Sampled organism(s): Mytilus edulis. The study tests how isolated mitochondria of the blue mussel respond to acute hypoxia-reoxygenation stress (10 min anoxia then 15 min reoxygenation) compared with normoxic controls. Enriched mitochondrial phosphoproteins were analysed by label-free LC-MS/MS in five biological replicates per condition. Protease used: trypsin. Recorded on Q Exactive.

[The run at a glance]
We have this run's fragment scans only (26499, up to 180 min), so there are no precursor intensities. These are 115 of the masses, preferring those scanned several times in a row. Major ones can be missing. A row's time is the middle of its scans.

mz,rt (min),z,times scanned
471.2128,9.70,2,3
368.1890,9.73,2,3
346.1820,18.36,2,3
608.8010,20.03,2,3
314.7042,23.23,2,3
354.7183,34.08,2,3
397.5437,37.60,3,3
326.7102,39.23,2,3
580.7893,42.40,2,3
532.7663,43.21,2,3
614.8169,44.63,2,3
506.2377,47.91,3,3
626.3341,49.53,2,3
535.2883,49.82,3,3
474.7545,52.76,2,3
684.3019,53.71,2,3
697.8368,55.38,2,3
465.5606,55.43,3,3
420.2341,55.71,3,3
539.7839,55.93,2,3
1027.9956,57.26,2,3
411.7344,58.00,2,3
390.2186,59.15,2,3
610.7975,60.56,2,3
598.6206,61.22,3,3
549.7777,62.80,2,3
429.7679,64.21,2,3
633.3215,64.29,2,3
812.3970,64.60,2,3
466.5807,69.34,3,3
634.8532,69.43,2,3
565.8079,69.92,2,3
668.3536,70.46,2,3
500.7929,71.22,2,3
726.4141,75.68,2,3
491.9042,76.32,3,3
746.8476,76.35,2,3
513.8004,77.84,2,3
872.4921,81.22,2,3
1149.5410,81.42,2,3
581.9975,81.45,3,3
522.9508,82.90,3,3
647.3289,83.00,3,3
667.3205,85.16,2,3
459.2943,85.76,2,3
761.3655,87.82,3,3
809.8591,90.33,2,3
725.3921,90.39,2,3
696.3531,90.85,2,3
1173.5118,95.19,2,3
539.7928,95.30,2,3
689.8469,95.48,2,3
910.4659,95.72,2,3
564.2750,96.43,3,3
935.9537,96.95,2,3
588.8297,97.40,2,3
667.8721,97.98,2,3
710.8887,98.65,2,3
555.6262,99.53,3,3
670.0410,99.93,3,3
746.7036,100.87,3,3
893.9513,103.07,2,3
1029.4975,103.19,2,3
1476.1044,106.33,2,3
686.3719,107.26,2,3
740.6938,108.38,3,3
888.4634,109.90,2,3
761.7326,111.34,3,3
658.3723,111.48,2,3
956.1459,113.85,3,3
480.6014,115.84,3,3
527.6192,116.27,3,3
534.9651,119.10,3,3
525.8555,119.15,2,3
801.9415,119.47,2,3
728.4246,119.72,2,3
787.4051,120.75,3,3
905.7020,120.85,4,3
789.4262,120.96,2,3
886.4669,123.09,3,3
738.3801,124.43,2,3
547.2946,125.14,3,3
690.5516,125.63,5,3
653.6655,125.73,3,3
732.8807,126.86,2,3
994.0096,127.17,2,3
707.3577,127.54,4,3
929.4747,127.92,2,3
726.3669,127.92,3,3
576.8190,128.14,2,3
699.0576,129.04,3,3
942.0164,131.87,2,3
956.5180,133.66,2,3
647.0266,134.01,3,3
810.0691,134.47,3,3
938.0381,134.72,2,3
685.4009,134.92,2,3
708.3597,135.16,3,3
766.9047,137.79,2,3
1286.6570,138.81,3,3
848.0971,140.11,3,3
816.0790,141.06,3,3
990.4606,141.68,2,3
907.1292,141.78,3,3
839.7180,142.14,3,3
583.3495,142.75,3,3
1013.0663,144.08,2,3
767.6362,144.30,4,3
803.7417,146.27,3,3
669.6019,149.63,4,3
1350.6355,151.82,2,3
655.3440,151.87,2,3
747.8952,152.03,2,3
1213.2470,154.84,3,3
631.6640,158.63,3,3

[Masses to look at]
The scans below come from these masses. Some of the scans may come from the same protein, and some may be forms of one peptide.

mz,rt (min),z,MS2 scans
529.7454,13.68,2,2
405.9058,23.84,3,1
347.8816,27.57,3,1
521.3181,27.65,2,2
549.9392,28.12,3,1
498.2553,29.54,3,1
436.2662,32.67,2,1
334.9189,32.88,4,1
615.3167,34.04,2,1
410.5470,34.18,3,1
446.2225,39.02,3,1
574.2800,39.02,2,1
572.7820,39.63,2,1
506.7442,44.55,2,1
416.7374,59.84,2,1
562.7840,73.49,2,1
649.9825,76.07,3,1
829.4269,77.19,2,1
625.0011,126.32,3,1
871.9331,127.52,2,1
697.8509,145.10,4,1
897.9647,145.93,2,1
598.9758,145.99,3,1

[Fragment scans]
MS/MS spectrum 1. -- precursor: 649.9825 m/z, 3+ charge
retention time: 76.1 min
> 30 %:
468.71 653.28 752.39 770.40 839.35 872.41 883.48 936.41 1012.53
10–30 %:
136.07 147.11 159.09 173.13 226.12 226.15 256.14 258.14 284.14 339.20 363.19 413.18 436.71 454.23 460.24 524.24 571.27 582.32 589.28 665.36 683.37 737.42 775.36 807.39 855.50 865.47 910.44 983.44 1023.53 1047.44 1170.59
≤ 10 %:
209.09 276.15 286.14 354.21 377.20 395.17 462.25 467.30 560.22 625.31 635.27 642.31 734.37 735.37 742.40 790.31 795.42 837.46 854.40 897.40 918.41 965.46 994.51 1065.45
Annotation: 147.11: y1, 276.15: y2, 377.20: y3, 524.24: y4, 653.28: y5, 839.35: y6, 936.41: y7, 468.71: y7 2+, 1065.45: y8, 226.15: b2, 354.21: b3, 467.30: b4, 582.32: b5, 683.37: b6, 770.40: b7, 883.48: b8, 1012.53: b9, 258.14: y2-H2O, 460.24: y4-CH4SO, 589.28: y5-CH4SO, 635.27: y5-H2O, 775.36: y6-CH4SO, 872.41: y7-CH4SO, 918.41: y7-H2O, 436.71: y7-CH4SO 2+, 1047.44: y8-H2O, 665.36: b6-H2O, 752.39: b7-H2O, 865.47: b8-H2O, 994.51: b9-H2O, 742.40: a7, 226.12: internal PQ, 256.14: internal PW-CO, 284.14: internal PW, 339.20: internal PQL, 395.17: internal EPW-H2O, 413.18: internal EPW, 454.23: internal PQLD, 560.22: internal PWEM[Oxidation], 642.31: internal PQLDTS, 790.31: internal PWEM[Oxidation]TE, 159.09: immonium W
Call: KPQLDTSIEPWEM[Oxidation]TEK, almost certain, 99%
Protein: SELENBP1 (MEDL_16819, A0A8S3R0G6)

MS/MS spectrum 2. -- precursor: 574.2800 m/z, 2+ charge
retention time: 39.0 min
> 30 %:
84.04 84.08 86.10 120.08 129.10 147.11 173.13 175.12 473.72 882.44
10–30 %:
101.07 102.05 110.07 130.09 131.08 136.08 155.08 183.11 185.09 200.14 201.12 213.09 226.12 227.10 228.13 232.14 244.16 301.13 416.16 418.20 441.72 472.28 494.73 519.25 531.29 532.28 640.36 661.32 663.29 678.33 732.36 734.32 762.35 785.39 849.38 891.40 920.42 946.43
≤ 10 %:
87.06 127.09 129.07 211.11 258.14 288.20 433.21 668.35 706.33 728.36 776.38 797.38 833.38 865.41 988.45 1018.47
Annotation: 175.12: y1, 519.25: y4, 762.35: y6, 833.38: y7, 920.42: y8, 228.13: b2, 211.11: b2-NH3, 200.14: a2, 84.04: immonium E-H2O, 86.10: immonium L/I, 87.06: immonium N, 101.07: immonium Q, 102.05: immonium E
Call: INSAGWSQER, more likely than not, 80%
Protein: Uncharacterized protein (MEDL_1543, A0A8S3PTG5), if the peptide is right
Likely interfering peptide: SIPGNM[Oxidation]IGEGR/2 at m/z 573.78, with 201.12: b2, 232.14: y2, 418.20: y4, 531.29: y5, 849.38: y8, 946.43: y9

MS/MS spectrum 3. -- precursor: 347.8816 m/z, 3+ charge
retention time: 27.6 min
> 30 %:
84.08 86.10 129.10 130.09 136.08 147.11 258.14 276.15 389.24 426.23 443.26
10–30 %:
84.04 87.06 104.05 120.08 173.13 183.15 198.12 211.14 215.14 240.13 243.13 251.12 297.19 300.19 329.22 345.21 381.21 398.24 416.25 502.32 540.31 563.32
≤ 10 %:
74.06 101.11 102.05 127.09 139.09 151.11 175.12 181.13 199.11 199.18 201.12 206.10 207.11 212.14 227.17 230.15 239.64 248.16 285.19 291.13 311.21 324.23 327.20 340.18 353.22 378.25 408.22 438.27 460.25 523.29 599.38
Annotation: 147.11: y1, 74.06: y1 2+, 276.15: y2, 389.24: y3, 502.32: y4, 599.38: y5, 300.19: y5 2+, 230.15: b2, 329.22: b3, 443.26: b4, 540.31: b5, 327.20: b6 2+, 129.10: y1-H2O, 130.09: y1-NH3, 258.14: y2-H2O, 212.14: b2-H2O, 311.21: b3-H2O, 426.23: b4-NH3, 523.29: b5-NH3, 101.11: a1, 173.13: internal TV-CO, 183.15: internal PL-CO, 199.18: internal LI-CO, 201.12: internal TV, 211.14: internal PL, 215.14: internal IE-CO, 227.17: internal LI, 243.13: internal IE, 324.23: internal PLI, 438.27: internal NPLI, 84.04: immonium E-H2O, 84.08: immonium K-NH3, 86.10: immonium L/I, 87.06: immonium N, 102.05: immonium E
Call: KTVNPLIEK, almost certain, 99%
Protein: 60S ribosomal protein L7a (MEDL_62980, A0A8S3V1V0)

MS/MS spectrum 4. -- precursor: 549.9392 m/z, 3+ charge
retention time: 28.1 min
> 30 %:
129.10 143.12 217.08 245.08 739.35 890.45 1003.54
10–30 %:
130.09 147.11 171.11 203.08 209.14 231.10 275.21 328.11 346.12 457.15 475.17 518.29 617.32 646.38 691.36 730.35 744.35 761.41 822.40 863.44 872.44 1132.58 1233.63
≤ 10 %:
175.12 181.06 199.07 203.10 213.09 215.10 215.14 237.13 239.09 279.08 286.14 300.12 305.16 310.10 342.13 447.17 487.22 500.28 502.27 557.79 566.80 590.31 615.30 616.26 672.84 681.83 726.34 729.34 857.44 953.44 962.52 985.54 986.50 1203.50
Annotation: 147.11: y1, 275.21: y2, 518.29: y5, 646.38: y6, 761.41: y7, 890.45: y8, 1003.54: y9, 502.27: y9 2+, 1132.58: y10, 566.80: y10 2+, 1233.63: y11, 617.32: y11 2+, 681.83: y12 2+, 739.35: y13 2+, 171.11: b2, 286.14: b3, 129.10: y1-H2O, 130.09: y1-NH3, 500.28: y5-H2O, 872.44: y8-H2O, 557.79: y10-H2O 2+, 672.84: y12-H2O 2+, 730.35: y13-H2O 2+, 143.12: a2, 203.10: internal ET-CO, 213.09: internal ET-H2O, 215.10: internal VD, 217.08: internal DE-CO, 231.10: internal ET, 245.08: internal DE, 328.11: internal DET-H2O, 346.12: internal DET, 475.17: internal DETE
Call: AVDETEIEDKGGEKK, almost certain, 99%
Protein: Uncharacterized protein (MEDL_12583, A0A8S3QXK3)
Likely interfering peptide: M[Oxidation]MMTSGEAVK/2 at m/z 550.74, with 279.08: b2, 590.31: y6, 691.36: y7, 822.40: y8, 953.44: y9

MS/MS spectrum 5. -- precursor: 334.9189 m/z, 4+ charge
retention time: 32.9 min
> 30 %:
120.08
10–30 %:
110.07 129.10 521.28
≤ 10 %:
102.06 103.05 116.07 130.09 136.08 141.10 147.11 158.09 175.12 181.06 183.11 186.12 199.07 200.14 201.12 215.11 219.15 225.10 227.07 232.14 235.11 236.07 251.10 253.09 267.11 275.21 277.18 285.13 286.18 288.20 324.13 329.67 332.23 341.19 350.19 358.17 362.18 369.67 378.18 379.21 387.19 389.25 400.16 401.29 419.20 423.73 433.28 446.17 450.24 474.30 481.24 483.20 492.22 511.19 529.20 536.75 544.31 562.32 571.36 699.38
Annotation: 147.11: y1, 275.21: y2, 332.23: y3, 433.28: y4, 562.32: y5, 699.38: y6, 350.19: y6 2+, 423.73: y7 2+, 481.24: y8 2+, 129.10: y1-H2O, 130.09: y1-NH3, 544.31: y5-H2O, 341.19: y6-H2O 2+, 536.75: y9-H2O 2+, 358.17: b3-H2O, 219.15: a2, 186.12: internal GK, 267.11: internal HE, 285.13: internal FH, 400.16: internal DFH, 529.20: internal EDFH, 102.06: immonium E, 110.07: immonium H, 120.08: immonium F
Call: FVEDFHETGKK, almost certain, 99%
Protein: Uncharacterized protein (MEDL_12583, A0A8S3QXK3)

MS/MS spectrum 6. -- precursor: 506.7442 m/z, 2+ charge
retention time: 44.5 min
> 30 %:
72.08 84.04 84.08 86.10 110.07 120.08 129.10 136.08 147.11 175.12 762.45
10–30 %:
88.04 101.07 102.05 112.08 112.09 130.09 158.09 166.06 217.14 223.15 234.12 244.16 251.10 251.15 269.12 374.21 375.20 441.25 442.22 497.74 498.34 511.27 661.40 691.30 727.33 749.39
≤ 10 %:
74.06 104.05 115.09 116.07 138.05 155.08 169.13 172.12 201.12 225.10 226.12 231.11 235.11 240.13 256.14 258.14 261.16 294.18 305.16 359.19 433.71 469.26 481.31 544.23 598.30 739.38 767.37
Annotation: 175.12: y1, 469.26: y3, 598.30: y4, 727.33: y5, 442.22: y6 2+, 544.23: b4, 691.30: b5, 158.09: y1-NH3, 305.16: y2-NH3, 433.71: y6-NH3 2+, 269.12: b2-NH3, 102.05: a1, 497.74: prec-H2O 2+, 84.04: immonium E-H2O, 112.09: immonium R-NH3, 120.08: immonium F
Call: EREEFFR, almost certain, 99%
Protein: ATPeV1D (MEDL_53094, A0A8S3UEZ0)

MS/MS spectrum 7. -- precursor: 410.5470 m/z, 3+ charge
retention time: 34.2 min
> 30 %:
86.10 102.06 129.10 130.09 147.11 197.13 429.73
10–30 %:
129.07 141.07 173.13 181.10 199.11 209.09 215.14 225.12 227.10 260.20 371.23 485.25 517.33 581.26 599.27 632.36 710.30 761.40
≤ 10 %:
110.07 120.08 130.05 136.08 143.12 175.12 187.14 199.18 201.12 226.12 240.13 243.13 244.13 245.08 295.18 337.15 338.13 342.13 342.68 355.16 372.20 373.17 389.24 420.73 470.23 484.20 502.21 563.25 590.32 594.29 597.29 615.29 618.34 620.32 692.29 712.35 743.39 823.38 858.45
Annotation: 147.11: y1, 260.20: y2, 389.24: y3, 517.33: y4, 632.36: y5, 761.40: y6, 858.45: y7, 429.73: y7 2+, 243.13: b2, 129.10: y1-H2O, 130.09: y1-NH3, 371.23: y3-H2O, 743.39: y6-H2O, 372.20: y6-H2O 2+, 420.73: y7-H2O 2+, 485.25: y8-H2O 2+, 225.12: b2-H2O, 823.38: b7-H2O, 102.06: a1, 215.14: a2, 199.11: internal EP-CO, 209.09: internal EP-H2O, 227.10: internal EP, 244.13: internal DK, 245.08: internal ED, 342.13: internal PED, 355.16: internal EDK-H2O, 373.17: internal EDK, 470.23: internal PEDK, 502.21: internal EDKE, 599.27: internal PEDKE, 712.35: internal PEDKEI, 86.10: immonium L/I
Call: ELEPEDKEIK, almost certain, 99%
Protein: Uncharacterized protein (MEDL_12583, A0A8S3QXK3)

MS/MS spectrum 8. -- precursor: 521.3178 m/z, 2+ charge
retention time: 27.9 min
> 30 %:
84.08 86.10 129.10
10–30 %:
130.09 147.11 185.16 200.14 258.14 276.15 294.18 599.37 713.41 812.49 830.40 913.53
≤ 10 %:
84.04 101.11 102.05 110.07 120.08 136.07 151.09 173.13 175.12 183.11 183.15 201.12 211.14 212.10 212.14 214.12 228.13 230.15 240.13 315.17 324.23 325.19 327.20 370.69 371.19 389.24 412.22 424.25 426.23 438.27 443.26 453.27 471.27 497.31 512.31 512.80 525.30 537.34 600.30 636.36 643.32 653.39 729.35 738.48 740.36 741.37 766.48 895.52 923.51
Same neutral mass as scan 3, in a different charge state and at about the same time. Recurring here: scan 3's b2, b4, b6 2+, y1, y2, y3 and y5.
Annotation: 147.11: y1, 276.15: y2, 389.24: y3, 599.37: y5, 713.41: y6, 812.49: y7, 913.53: y8, 230.15: b2, 443.26: b4, 653.39: b6, 327.20: b6 2+, 766.48: b7, 895.52: b8, 129.10: y1-H2O, 130.09: y1-NH3, 258.14: y2-H2O, 212.14: b2-H2O, 426.23: b4-NH3, 636.36: b6-NH3, 101.11: a1, 738.48: a7, 512.31: prec-H2O 2+, 512.80: prec-NH3 2+, 315.17: internal TVN, 324.23: internal PLI, 325.19: internal NPL, 412.22: internal TVNP, 424.25: internal VNPL, 438.27: internal NPLI, 453.27: internal PLIE, 84.04: immonium E-H2O, 84.08: immonium K-NH3, 86.10: immonium L/I, 102.05: immonium E
Call: KTVNPLIEK, almost certain, 99%
Protein: 60S ribosomal protein L7a (MEDL_62980, A0A8S3V1V0)

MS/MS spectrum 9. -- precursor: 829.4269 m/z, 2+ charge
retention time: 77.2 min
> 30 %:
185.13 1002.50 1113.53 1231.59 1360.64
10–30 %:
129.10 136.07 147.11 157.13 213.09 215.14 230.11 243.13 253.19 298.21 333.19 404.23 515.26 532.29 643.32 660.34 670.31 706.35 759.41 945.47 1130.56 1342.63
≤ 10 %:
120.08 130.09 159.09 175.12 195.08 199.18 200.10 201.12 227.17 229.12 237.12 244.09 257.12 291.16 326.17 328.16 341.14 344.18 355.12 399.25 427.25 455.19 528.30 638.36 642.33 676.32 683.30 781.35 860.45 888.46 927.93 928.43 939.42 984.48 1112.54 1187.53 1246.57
Annotation: 147.11: y1, 333.19: y2, 404.23: y3, 532.29: y4, 660.34: y5, 759.41: y6, 888.46: y7, 945.47: y8, 1002.50: y9, 1130.56: y10, 1231.59: y11, 1360.64: y12, 185.13: b2, 298.21: b3, 427.25: b4, 528.30: b5, 129.10: y1-H2O, 130.09: y1-NH3, 515.26: y4-NH3, 643.32: y5-NH3, 1112.54: y10-H2O, 1113.53: y10-NH3, 1342.63: y12-H2O, 157.13: a2, 199.18: internal LI-CO, 200.10: internal QA, 201.12: internal EV-CO, 215.14: internal IE-CO, 227.17: internal LI, 229.12: internal EV, 230.11: internal TQ, 243.13: internal IE, 244.09: internal GGE, 257.12: internal QQ, 326.17: internal IET-H2O, 328.16: internal QQA, 344.18: internal IET, 159.09: immonium W
Call: ALIETQGGEVQQAWK, almost certain, 99%
Protein: ADCK (MEDL_39351, A0A8S3SXF7)

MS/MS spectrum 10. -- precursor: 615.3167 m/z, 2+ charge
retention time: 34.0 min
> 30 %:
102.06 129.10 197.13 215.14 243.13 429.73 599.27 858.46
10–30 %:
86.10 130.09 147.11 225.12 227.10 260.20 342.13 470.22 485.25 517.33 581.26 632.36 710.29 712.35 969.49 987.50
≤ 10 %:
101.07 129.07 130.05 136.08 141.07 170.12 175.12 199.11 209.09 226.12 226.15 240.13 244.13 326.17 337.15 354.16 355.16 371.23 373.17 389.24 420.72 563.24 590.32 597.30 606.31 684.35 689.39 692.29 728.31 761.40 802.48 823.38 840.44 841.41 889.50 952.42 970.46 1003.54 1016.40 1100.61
Same neutral mass as scan 7, in a different charge state and at about the same time. The peaks in common include that scan's y1, y2, y3, y4, y5, y6, y7 and y7 2+.
Annotation: 147.11: y1, 260.20: y2, 389.24: y3, 517.33: y4, 632.36: y5, 761.40: y6, 858.46: y7, 429.73: y7 2+, 987.50: y8, 243.13: b2, 129.10: y1-H2O, 130.09: y1-NH3, 371.23: y3-H2O, 840.44: y7-H2O, 420.72: y7-H2O 2+, 969.49: y8-H2O, 970.46: y8-NH3, 485.25: y8-H2O 2+, 225.12: b2-H2O, 354.16: b3-H2O, 823.38: b7-H2O, 952.42: b8-H2O, 102.06: a1, 215.14: a2, 606.31: prec-H2O 2+, 199.11: internal EP-CO, 209.09: internal EP-H2O, 227.10: internal EP, 244.13: internal DK, 342.13: internal PED, 355.16: internal EDK-H2O, 373.17: internal EDK, 470.22: internal PEDK, 599.27: internal PEDKE, 712.35: internal PEDKEI, 86.10: immonium L/I
Call: ELEPEDKEIK, almost certain, 99%
Protein: Uncharacterized protein (MEDL_12583, A0A8S3QXK3)

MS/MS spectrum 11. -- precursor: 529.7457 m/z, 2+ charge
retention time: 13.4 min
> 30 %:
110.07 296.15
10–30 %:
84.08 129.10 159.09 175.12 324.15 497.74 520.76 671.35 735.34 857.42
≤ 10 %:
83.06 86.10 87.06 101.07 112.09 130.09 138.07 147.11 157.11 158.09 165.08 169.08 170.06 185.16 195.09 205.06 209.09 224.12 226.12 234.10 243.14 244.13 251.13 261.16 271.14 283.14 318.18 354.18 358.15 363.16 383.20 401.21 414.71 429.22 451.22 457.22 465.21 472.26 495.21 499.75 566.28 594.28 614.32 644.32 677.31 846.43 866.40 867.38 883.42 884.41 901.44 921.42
Annotation: 147.11: y1, 261.16: y2, 318.18: y3, 465.21: y4, 735.34: y8, 921.42: y9, 324.15: b2, 495.21: b5, 594.28: b6, 129.10: y1-H2O, 130.09: y1-NH3, 243.14: y2-H2O, 244.13: y2-NH3, 401.21: y4-CH4SO, 614.32: y7-CH4SO, 671.35: y8-CH4SO, 857.42: y9-CH4SO, 363.16: b3-H2O, 677.31: b7-CH4SO, 296.15: a2, 566.28: a6, 497.74: prec-CH4SO 2+, 205.06: internal M[Oxidation]G, 271.14: internal GGGV, 358.15: internal WGGG, 84.08: immonium K-NH3, 87.06: immonium N, 110.07: immonium H, 159.09: immonium W
Call: HWGGGVM[Oxidation]GNK, almost certain, 99%
Protein: 60S ribosomal protein L7a (MEDL_62980, A0A8S3V1V0)

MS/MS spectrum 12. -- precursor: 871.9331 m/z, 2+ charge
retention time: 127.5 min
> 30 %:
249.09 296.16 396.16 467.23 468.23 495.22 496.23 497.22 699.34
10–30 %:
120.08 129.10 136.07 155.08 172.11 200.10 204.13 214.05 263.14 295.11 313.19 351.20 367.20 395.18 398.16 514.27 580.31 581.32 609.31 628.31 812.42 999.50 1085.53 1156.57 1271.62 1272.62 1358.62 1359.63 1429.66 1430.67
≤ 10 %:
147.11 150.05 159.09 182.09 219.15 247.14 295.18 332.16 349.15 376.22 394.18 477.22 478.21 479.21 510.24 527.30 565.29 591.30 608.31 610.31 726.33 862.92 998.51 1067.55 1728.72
Annotation: 147.11: y1, 204.13: y2, 351.20: y3, 514.27: y4, 628.31: y5, 699.34: y6, 812.42: y7, 998.51: y8, 1085.53: y9, 1156.57: y10, 1358.62: y12, 1429.66: y13, 200.10: b2, 313.19: b3, 129.10: y1-H2O, 182.09: b2-H2O, 295.18: b3-H2O, 296.16: b3-NH3, 367.20: b4-NH3, 726.33: b8-H2O, 172.11: a2, 862.92: prec-NH3 2+, 349.15: internal ANY, 120.08: immonium F, 136.07: immonium Y, 159.09: immonium W, 999.50: y8 M+1, 1359.63: y12 M+1
Call: QALASDASWIANYFGK isolated at M+1, almost certain, 99%
Protein: NIPSNAP domain-containing protein (MEDL_61900, A0A8S3UX47)

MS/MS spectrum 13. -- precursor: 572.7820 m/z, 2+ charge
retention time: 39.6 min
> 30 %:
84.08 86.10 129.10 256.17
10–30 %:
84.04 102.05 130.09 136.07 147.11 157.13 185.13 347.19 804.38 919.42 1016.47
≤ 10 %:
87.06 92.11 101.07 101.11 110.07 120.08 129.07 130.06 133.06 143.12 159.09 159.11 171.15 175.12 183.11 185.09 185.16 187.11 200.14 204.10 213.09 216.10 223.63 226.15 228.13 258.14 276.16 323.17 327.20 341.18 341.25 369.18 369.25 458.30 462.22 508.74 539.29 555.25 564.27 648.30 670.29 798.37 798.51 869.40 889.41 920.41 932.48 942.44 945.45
Annotation: 147.11: y1, 276.16: y2, 347.19: y3, 462.22: y4, 648.30: y5, 804.38: y7, 919.42: y8, 1016.47: y9, 508.74: y9 2+, 226.15: b2, 341.18: b3, 798.37: b7, 869.40: b8, 129.10: y1-H2O, 130.09: y1-NH3, 258.14: y2-H2O, 323.17: b3-H2O, 101.11: a1, 564.27: prec-NH3 2+, 369.18: internal PDGV, 84.04: immonium E-H2O, 84.08: immonium K-NH3, 102.05: immonium E, 159.09: immonium W
Call: KPDGVWDAEK, highly likely, 90%
Protein: SELENBP1 (MEDL_16819, A0A8S3R0G6)

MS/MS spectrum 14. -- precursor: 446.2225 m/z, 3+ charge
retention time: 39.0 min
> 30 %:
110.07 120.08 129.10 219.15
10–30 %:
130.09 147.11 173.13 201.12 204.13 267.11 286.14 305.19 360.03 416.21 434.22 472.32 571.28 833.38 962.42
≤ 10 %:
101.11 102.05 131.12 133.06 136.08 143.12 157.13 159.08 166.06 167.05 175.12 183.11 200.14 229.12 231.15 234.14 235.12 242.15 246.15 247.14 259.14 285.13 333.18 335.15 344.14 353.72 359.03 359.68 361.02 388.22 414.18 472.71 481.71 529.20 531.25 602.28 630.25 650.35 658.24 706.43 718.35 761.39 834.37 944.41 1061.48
Annotation: 147.11: y1, 204.13: y2, 434.22: y4, 571.28: y5, 286.14: y5 2+, 718.35: y6, 359.68: y6 2+, 833.38: y7, 962.42: y8, 481.71: y8 2+, 1061.48: y9, 531.25: y9 2+, 129.10: y1-H2O, 130.09: y1-NH3, 416.21: y4-H2O, 944.41: y8-H2O, 472.71: y8-H2O 2+, 259.14: b2-NH3, 602.28: b5-NH3, 101.11: a1, 159.08: internal TG, 201.12: internal VE-CO, 219.15: internal FV-CO, 229.12: internal VE, 247.14: internal FV, 267.11: internal HE, 285.13: internal FH, 344.14: internal VED, 414.18: internal FHE, 529.20: internal EDFH, 102.05: immonium E, 110.07: immonium H, 120.08: immonium F
Call: KFVEDFHETGK, almost certain, 99%
Protein: Uncharacterized protein (MEDL_12583, A0A8S3QXK3)

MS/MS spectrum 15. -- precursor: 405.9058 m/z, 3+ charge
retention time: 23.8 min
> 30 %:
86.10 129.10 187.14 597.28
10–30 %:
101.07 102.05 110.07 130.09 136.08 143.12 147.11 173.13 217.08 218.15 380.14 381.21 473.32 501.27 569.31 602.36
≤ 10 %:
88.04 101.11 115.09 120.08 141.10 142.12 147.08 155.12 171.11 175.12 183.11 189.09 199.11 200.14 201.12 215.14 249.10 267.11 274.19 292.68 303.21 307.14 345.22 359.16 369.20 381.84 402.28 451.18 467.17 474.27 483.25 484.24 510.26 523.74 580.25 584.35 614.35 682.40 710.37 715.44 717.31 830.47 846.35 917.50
Annotation: 147.11: y1, 303.21: y2, 402.28: y3, 473.32: y4, 602.36: y5, 715.44: y6, 830.47: y7, 917.50: y8, 200.14: b2, 501.27: b5, 614.35: b6, 129.10: y1-H2O, 130.09: y1-NH3, 584.35: y5-H2O, 292.68: y5-H2O 2+, 183.11: b2-NH3, 141.10: b3-H2O 2+, 483.25: b5-H2O, 484.24: b5-NH3, 101.11: a1, 86.10: immonium L/I, 88.04: immonium D, 102.05: immonium E
Call: KAVSDLEAVRK, almost certain, 99%
Protein: Endoplasmic reticulum transmembrane protein (MEDL_29477, A0A8S3S1G2)

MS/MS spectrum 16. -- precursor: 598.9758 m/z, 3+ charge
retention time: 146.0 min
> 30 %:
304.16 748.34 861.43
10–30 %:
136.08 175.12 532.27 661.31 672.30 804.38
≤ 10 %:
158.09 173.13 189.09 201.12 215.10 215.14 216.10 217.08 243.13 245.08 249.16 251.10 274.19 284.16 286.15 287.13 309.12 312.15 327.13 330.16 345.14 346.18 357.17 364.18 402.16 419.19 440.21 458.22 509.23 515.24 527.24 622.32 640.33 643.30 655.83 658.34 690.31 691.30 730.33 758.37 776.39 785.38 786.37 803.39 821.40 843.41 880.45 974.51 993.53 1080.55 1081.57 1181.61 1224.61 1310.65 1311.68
Annotation: 175.12: y1, 304.16: y2, 419.19: y3, 532.27: y4, 661.31: y5, 748.34: y6, 861.43: y7, 974.51: y8, 1224.61: y10, 243.13: b2, 357.17: b3, 458.22: b4, 658.34: b6, 821.40: b7, 158.09: y1-NH3, 286.15: y2-H2O, 287.13: y2-NH3, 402.16: y3-NH3, 515.24: y4-NH3, 643.30: y5-H2O, 730.33: y6-H2O, 843.41: y7-H2O, 440.21: b4-H2O, 640.33: b6-H2O, 803.39: b7-H2O, 804.38: b7-NH3, 215.14: a2, 173.13: internal LS-CO, 189.09: internal SE-CO, 201.12: internal LS, 216.10: internal NT, 217.08: internal SE, 245.08: internal DE, 251.10: internal SY, 312.15: internal ISE-H2O, 327.13: internal ENT-H2O, 330.16: internal ISE, 345.14: internal ENT, 346.18: internal LSY-H2O, 364.18: internal LSY, 136.08: immonium Y
Call: IENTLSYIISELDER, almost certain, 99%
Protein: ATPeV1D (MEDL_53094, A0A8S3UEZ0)
Likely interfering peptide: VDATVETSLGEKYEVR/3 at m/z 599.31, with 215.10: b2, 274.19: y2, 880.45: y7, 993.53: y8, 1181.61: y10, 1310.65: y11

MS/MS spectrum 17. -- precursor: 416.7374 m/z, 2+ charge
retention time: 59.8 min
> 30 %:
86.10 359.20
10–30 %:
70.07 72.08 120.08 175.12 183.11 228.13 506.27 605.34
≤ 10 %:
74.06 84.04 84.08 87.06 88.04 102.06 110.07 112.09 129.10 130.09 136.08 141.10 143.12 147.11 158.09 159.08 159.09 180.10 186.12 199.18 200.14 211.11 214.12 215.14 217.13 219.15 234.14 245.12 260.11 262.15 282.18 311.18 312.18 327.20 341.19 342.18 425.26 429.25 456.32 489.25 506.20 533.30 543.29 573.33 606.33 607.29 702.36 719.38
Annotation: 175.12: y1, 262.15: y2, 359.20: y3, 506.27: y4, 605.34: y5, 719.38: y6, 228.13: b2, 327.20: b3, 158.09: y1-NH3, 245.12: y2-NH3, 341.19: y3-H2O, 342.18: y3-NH3, 489.25: y4-NH3, 211.11: b2-NH3, 200.14: a2, 186.12: internal NV-CO, 214.12: internal NV, 70.07: immonium P, 72.08: immonium V, 86.10: immonium L/I, 87.06: immonium N, 112.09: immonium R-NH3, 120.08: immonium F
Call: LNVFPSR, almost certain, 99%
Protein: ATPeV1D (MEDL_53094, A0A8S3UEZ0)

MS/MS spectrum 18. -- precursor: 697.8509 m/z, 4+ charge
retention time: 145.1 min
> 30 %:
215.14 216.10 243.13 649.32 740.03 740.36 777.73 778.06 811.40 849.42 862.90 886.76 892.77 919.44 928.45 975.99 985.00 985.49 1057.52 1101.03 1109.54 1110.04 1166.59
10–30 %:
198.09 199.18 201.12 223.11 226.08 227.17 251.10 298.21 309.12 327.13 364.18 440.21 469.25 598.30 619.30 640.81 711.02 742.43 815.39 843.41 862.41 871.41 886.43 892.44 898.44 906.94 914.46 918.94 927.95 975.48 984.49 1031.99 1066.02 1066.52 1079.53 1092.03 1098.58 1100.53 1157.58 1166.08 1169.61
Annotation: 469.25: y3, 598.30: y4, 649.32: y9 2+, 871.41: y13 2+, 927.95: y14 2+, 984.49: y15 2+, 1066.02: y16 2+, 711.02: y16 3+, 1109.54: y17 2+, 740.03: y17 3+, 1166.08: y18 2+, 777.73: y18 3+, 811.40: y19 3+, 849.42: y20 3+, 892.44: y21 3+, 243.13: b2, 640.81: y9-NH3 2+, 862.41: y13-H2O 2+, 862.90: y13-NH3 2+, 918.94: y14-H2O 2+, 919.44: y14-NH3 2+, 975.48: y15-H2O 2+, 975.99: y15-NH3 2+, 1057.52: y16-NH3 2+, 1100.53: y17-H2O 2+, 1101.03: y17-NH3 2+, 1157.58: y18-NH3 2+, 440.21: b4-H2O, 215.14: a2, 198.09: internal NT-H2O, 201.12: internal LS, 216.10: internal NT, 223.11: internal SY-CO, 251.10: internal SY, 364.18: internal LSY, 740.36: y17 3+ M+1, 778.06: y18 3+ M+1, 892.77: y21 3+ M+1, 928.45: y14 2+ M+1, 985.00: y15 2+ M+1, 1066.52: y16 2+ M+1, 1110.04: y17 2+ M+1
Call: IENTLSYIISELDEREREEFFR, almost certain, 99%
Protein: ATPeV1D (MEDL_53094, A0A8S3UEZ0)
Likely interfering peptide: LLAIAVGTDFTFK/2 at m/z 698.40, with 227.17: b2, 298.21: b3, 815.39: y7, 914.46: y8, 985.49: y9, 1098.58: y10

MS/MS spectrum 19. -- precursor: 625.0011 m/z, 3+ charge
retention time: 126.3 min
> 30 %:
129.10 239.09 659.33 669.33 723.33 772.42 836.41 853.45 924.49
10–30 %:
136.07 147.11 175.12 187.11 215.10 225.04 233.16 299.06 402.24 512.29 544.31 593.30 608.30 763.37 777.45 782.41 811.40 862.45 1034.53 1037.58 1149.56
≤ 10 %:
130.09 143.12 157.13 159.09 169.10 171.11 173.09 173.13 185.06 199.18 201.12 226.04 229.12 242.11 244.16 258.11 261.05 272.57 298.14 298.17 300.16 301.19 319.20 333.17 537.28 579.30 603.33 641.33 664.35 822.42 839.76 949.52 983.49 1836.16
Annotation: 147.11: y1, 319.20: y3, 537.28: y5, 608.30: y6, 723.33: y7, 836.41: y8, 669.33: b6, 782.41: b7, 853.45: b8, 924.49: b9, 1037.58: b10, 129.10: y1-H2O, 130.09: y1-NH3, 301.19: y3-H2O, 402.24: y4-CH4SO, 544.31: y6-CH4SO, 659.33: y7-CH4SO, 772.42: y8-CH4SO, 233.16: a2, 173.09: internal AT, 201.12: internal ID-CO, 229.12: internal ID, 258.11: internal DAA, 300.16: internal IDA
Call: IFAAHELAAIIDAAM[Oxidation]ATK, almost certain, 99%
Protein: E1.3.3.6 (MEDL_4400, A0A8S3PY99)

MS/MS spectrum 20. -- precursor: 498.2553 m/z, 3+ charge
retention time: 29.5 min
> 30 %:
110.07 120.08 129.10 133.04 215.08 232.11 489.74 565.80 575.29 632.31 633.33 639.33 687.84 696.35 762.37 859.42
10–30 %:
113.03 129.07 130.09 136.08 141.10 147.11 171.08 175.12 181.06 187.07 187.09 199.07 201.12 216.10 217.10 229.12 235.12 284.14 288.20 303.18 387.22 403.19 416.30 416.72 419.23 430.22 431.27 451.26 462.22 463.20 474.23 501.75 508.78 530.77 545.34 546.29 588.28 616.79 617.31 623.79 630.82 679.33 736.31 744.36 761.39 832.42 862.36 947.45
Annotation: 147.11: y1, 416.30: y3, 545.34: y4, 451.26: y7 2+, 508.78: y8 2+, 565.80: y9 2+, 639.33: y10 2+, 696.35: y11 2+, 216.10: b2, 129.10: y1-H2O, 130.09: y1-NH3, 630.82: y10-NH3 2+, 687.84: y11-NH3 2+, 199.07: b2-NH3, 120.08: immonium F
Call: TNFNDRAEEIRK, almost certain, 99%
Protein: 60S ribosomal protein L7a (MEDL_62980, A0A8S3V1V0)

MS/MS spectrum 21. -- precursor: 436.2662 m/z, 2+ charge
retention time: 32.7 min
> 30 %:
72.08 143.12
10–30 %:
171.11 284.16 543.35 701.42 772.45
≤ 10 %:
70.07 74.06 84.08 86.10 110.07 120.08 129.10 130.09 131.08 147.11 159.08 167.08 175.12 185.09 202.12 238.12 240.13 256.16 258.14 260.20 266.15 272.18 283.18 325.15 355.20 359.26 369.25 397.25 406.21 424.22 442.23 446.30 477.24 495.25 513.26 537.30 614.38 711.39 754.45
Annotation: 147.11: y1, 260.20: y2, 359.26: y3, 446.30: y4, 543.35: y5, 272.18: y5 2+, 614.38: y6, 701.42: y7, 772.45: y8, 171.11: b2, 258.14: b3, 513.26: b6, 129.10: y1-H2O, 130.09: y1-NH3, 754.45: y8-H2O, 240.13: b3-H2O, 495.25: b6-H2O, 143.12: a2, 131.08: internal AS-CO, 159.08: internal AS, 167.08: internal PS-H2O, 185.09: internal PS, 266.15: internal PSV-H2O, 284.16: internal PSV, 355.20: internal APSV, 397.25: internal PSVI, 70.07: immonium P, 72.08: immonium V, 84.08: immonium K-NH3, 86.10: immonium L/I
Call: VASAPSVIK, almost certain, 99%
Protein: 60S ribosomal protein L7a (MEDL_62980, A0A8S3V1V0)

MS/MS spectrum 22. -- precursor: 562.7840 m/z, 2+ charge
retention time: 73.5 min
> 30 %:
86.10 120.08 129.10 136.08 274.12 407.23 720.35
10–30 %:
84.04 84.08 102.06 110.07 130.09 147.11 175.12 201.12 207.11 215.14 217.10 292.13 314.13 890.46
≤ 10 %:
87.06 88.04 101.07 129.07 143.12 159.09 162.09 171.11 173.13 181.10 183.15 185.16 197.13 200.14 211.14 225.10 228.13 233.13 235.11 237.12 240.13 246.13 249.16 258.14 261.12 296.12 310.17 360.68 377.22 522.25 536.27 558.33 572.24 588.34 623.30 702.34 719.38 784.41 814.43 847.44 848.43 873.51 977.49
Annotation: 147.11: y1, 310.17: y2, 407.23: y3, 522.25: y4, 623.30: y5, 720.35: y6, 360.68: y6 2+, 890.46: y8, 977.49: y9, 235.11: b2, 292.13: b3, 129.10: y1-H2O, 130.09: y1-NH3, 702.34: y6-H2O, 217.10: b2-H2O, 274.12: b3-H2O, 207.11: a2, 143.12: internal GL-CO, 171.11: internal GL, 183.15: internal LP-CO, 211.14: internal LP, 233.13: internal PY-CO, 240.13: internal SGL-H2O, 258.14: internal SGL, 261.12: internal PY, 296.12: internal PTD-H2O, 314.13: internal PTD, 84.08: immonium K-NH3, 86.10: immonium L/I, 88.04: immonium D, 120.08: immonium F, 136.08: immonium Y
Call: FSGLPTDPYK, almost certain, 99%
Protein: ADP-ribosyl cyclase/cyclic ADP-ribose hydrolase (MEDL_7512, A0A8S3QEN3)

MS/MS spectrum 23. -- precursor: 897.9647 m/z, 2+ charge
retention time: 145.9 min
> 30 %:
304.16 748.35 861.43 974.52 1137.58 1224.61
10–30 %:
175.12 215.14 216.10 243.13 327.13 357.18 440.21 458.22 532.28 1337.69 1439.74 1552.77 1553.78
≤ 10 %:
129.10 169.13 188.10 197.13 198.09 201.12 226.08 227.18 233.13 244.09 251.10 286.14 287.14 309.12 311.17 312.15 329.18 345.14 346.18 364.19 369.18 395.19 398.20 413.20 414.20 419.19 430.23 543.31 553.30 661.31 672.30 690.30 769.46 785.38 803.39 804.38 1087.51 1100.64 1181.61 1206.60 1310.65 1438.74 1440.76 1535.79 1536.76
The same neutral mass as scan 16, at another charge and at about the same time. The peaks in common include that scan's y2, y3, y4, y5, y6, y7, y8 and y10.
Annotation: 175.12: y1, 304.16: y2, 419.19: y3, 532.28: y4, 661.31: y5, 748.35: y6, 861.43: y7, 974.52: y8, 1137.58: y9, 1224.61: y10, 1337.69: y11, 1438.74: y12, 243.13: b2, 357.18: b3, 458.22: b4, 287.14: y2-NH3, 1206.60: y10-H2O, 440.21: b4-H2O, 553.30: b5-H2O, 803.39: b7-H2O, 804.38: b7-NH3, 215.14: a2, 329.18: a3, 430.23: a4, 188.10: internal NT-CO, 198.09: internal NT-H2O, 201.12: internal LS, 216.10: internal NT, 226.08: internal EN-H2O, 227.18: internal II, 244.09: internal EN, 251.10: internal SY, 327.13: internal ENT-H2O, 345.14: internal ENT, 346.18: internal LSY-H2O, 364.19: internal LSY, 1439.74: y12 M+1
Call: IENTLSYIISELDER, highly likely, 90%
Protein: ATPeV1D (MEDL_53094, A0A8S3UEZ0)

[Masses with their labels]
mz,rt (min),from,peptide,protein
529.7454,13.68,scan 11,HWGGGVM[Oxidation]GNK,60S ribosomal protein L7a (A0A8S3V1V0)
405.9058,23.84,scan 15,KAVSDLEAVRK,Endoplasmic reticulum transmembrane protein (A0A8S3S1G2)
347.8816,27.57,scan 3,KTVNPLIEK,60S ribosomal protein L7a (A0A8S3V1V0)
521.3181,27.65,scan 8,KTVNPLIEK,60S ribosomal protein L7a (A0A8S3V1V0)
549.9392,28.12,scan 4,AVDETEIEDKGGEKK,Uncharacterized protein (A0A8S3QXK3)
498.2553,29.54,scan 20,TNFNDRAEEIRK,60S ribosomal protein L7a (A0A8S3V1V0)
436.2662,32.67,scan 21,VASAPSVIK,60S ribosomal protein L7a (A0A8S3V1V0)
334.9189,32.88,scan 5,FVEDFHETGKK,Uncharacterized protein (A0A8S3QXK3)
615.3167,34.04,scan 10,ELEPEDKEIK,Uncharacterized protein (A0A8S3QXK3)
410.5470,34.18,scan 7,ELEPEDKEIK,Uncharacterized protein (A0A8S3QXK3)
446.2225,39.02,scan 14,KFVEDFHETGK,Uncharacterized protein (A0A8S3QXK3)
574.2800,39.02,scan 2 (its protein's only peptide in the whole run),INSAGWSQER (uncertain),"Uncharacterized protein (A0A8S3PTG5), if the peptide is right (rests on one peptide)"
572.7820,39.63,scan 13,KPDGVWDAEK,SELENBP1 (A0A8S3R0G6)
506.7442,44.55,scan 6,EREEFFR,ATPeV1D (A0A8S3UEZ0)
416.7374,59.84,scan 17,LNVFPSR,ATPeV1D (A0A8S3UEZ0)
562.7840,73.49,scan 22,FSGLPTDPYK,ADP-ribosyl cyclase/cyclic ADP-ribose hydrolase (A0A8S3QEN3)
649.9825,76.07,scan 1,KPQLDTSIEPWEM[Oxidation]TEK,SELENBP1 (A0A8S3R0G6)
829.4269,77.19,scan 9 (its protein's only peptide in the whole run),ALIETQGGEVQQAWK,ADCK (A0A8S3SXF7) (rests on one peptide)
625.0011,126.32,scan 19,IFAAHELAAIIDAAM[Oxidation]ATK,E1.3.3.6 (A0A8S3PY99)
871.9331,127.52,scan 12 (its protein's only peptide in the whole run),QALASDASWIANYFGK isolated at M+1,NIPSNAP domain-containing protein (A0A8S3UX47) (rests on one peptide)
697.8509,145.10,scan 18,IENTLSYIISELDEREREEFFR,ATPeV1D (A0A8S3UEZ0)
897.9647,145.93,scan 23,IENTLSYIISELDER,ATPeV1D (A0A8S3UEZ0)
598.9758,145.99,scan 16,IENTLSYIISELDER,ATPeV1D (A0A8S3UEZ0)

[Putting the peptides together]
- Scans 1 and 13: 2 peptides of SELENBP1 (MEDL_16819, A0A8S3R0G6). These scans cover residues 121-136 and 285-294 of its 486 residues.
- Scans 3, 8, 11, 20 and 21: 4 peptides of 60S ribosomal protein L7a (MEDL_62980, A0A8S3V1V0). These scans cover residues 11-19, 26-34 and 224-245 of its 266 residues.
- Scans 4, 5, 7, 10 and 14: 4 peptides of Uncharacterized protein (MEDL_12583, A0A8S3QXK3). These scans cover residues 85-96, 346-360 and 420-429 of its 446 residues.
- Scans 6, 16, 17, 18 and 23: 4 peptides of ATPeV1D (MEDL_53094, A0A8S3UEZ0). These scans cover residues 7-13 and 180-201 of its 251 residues.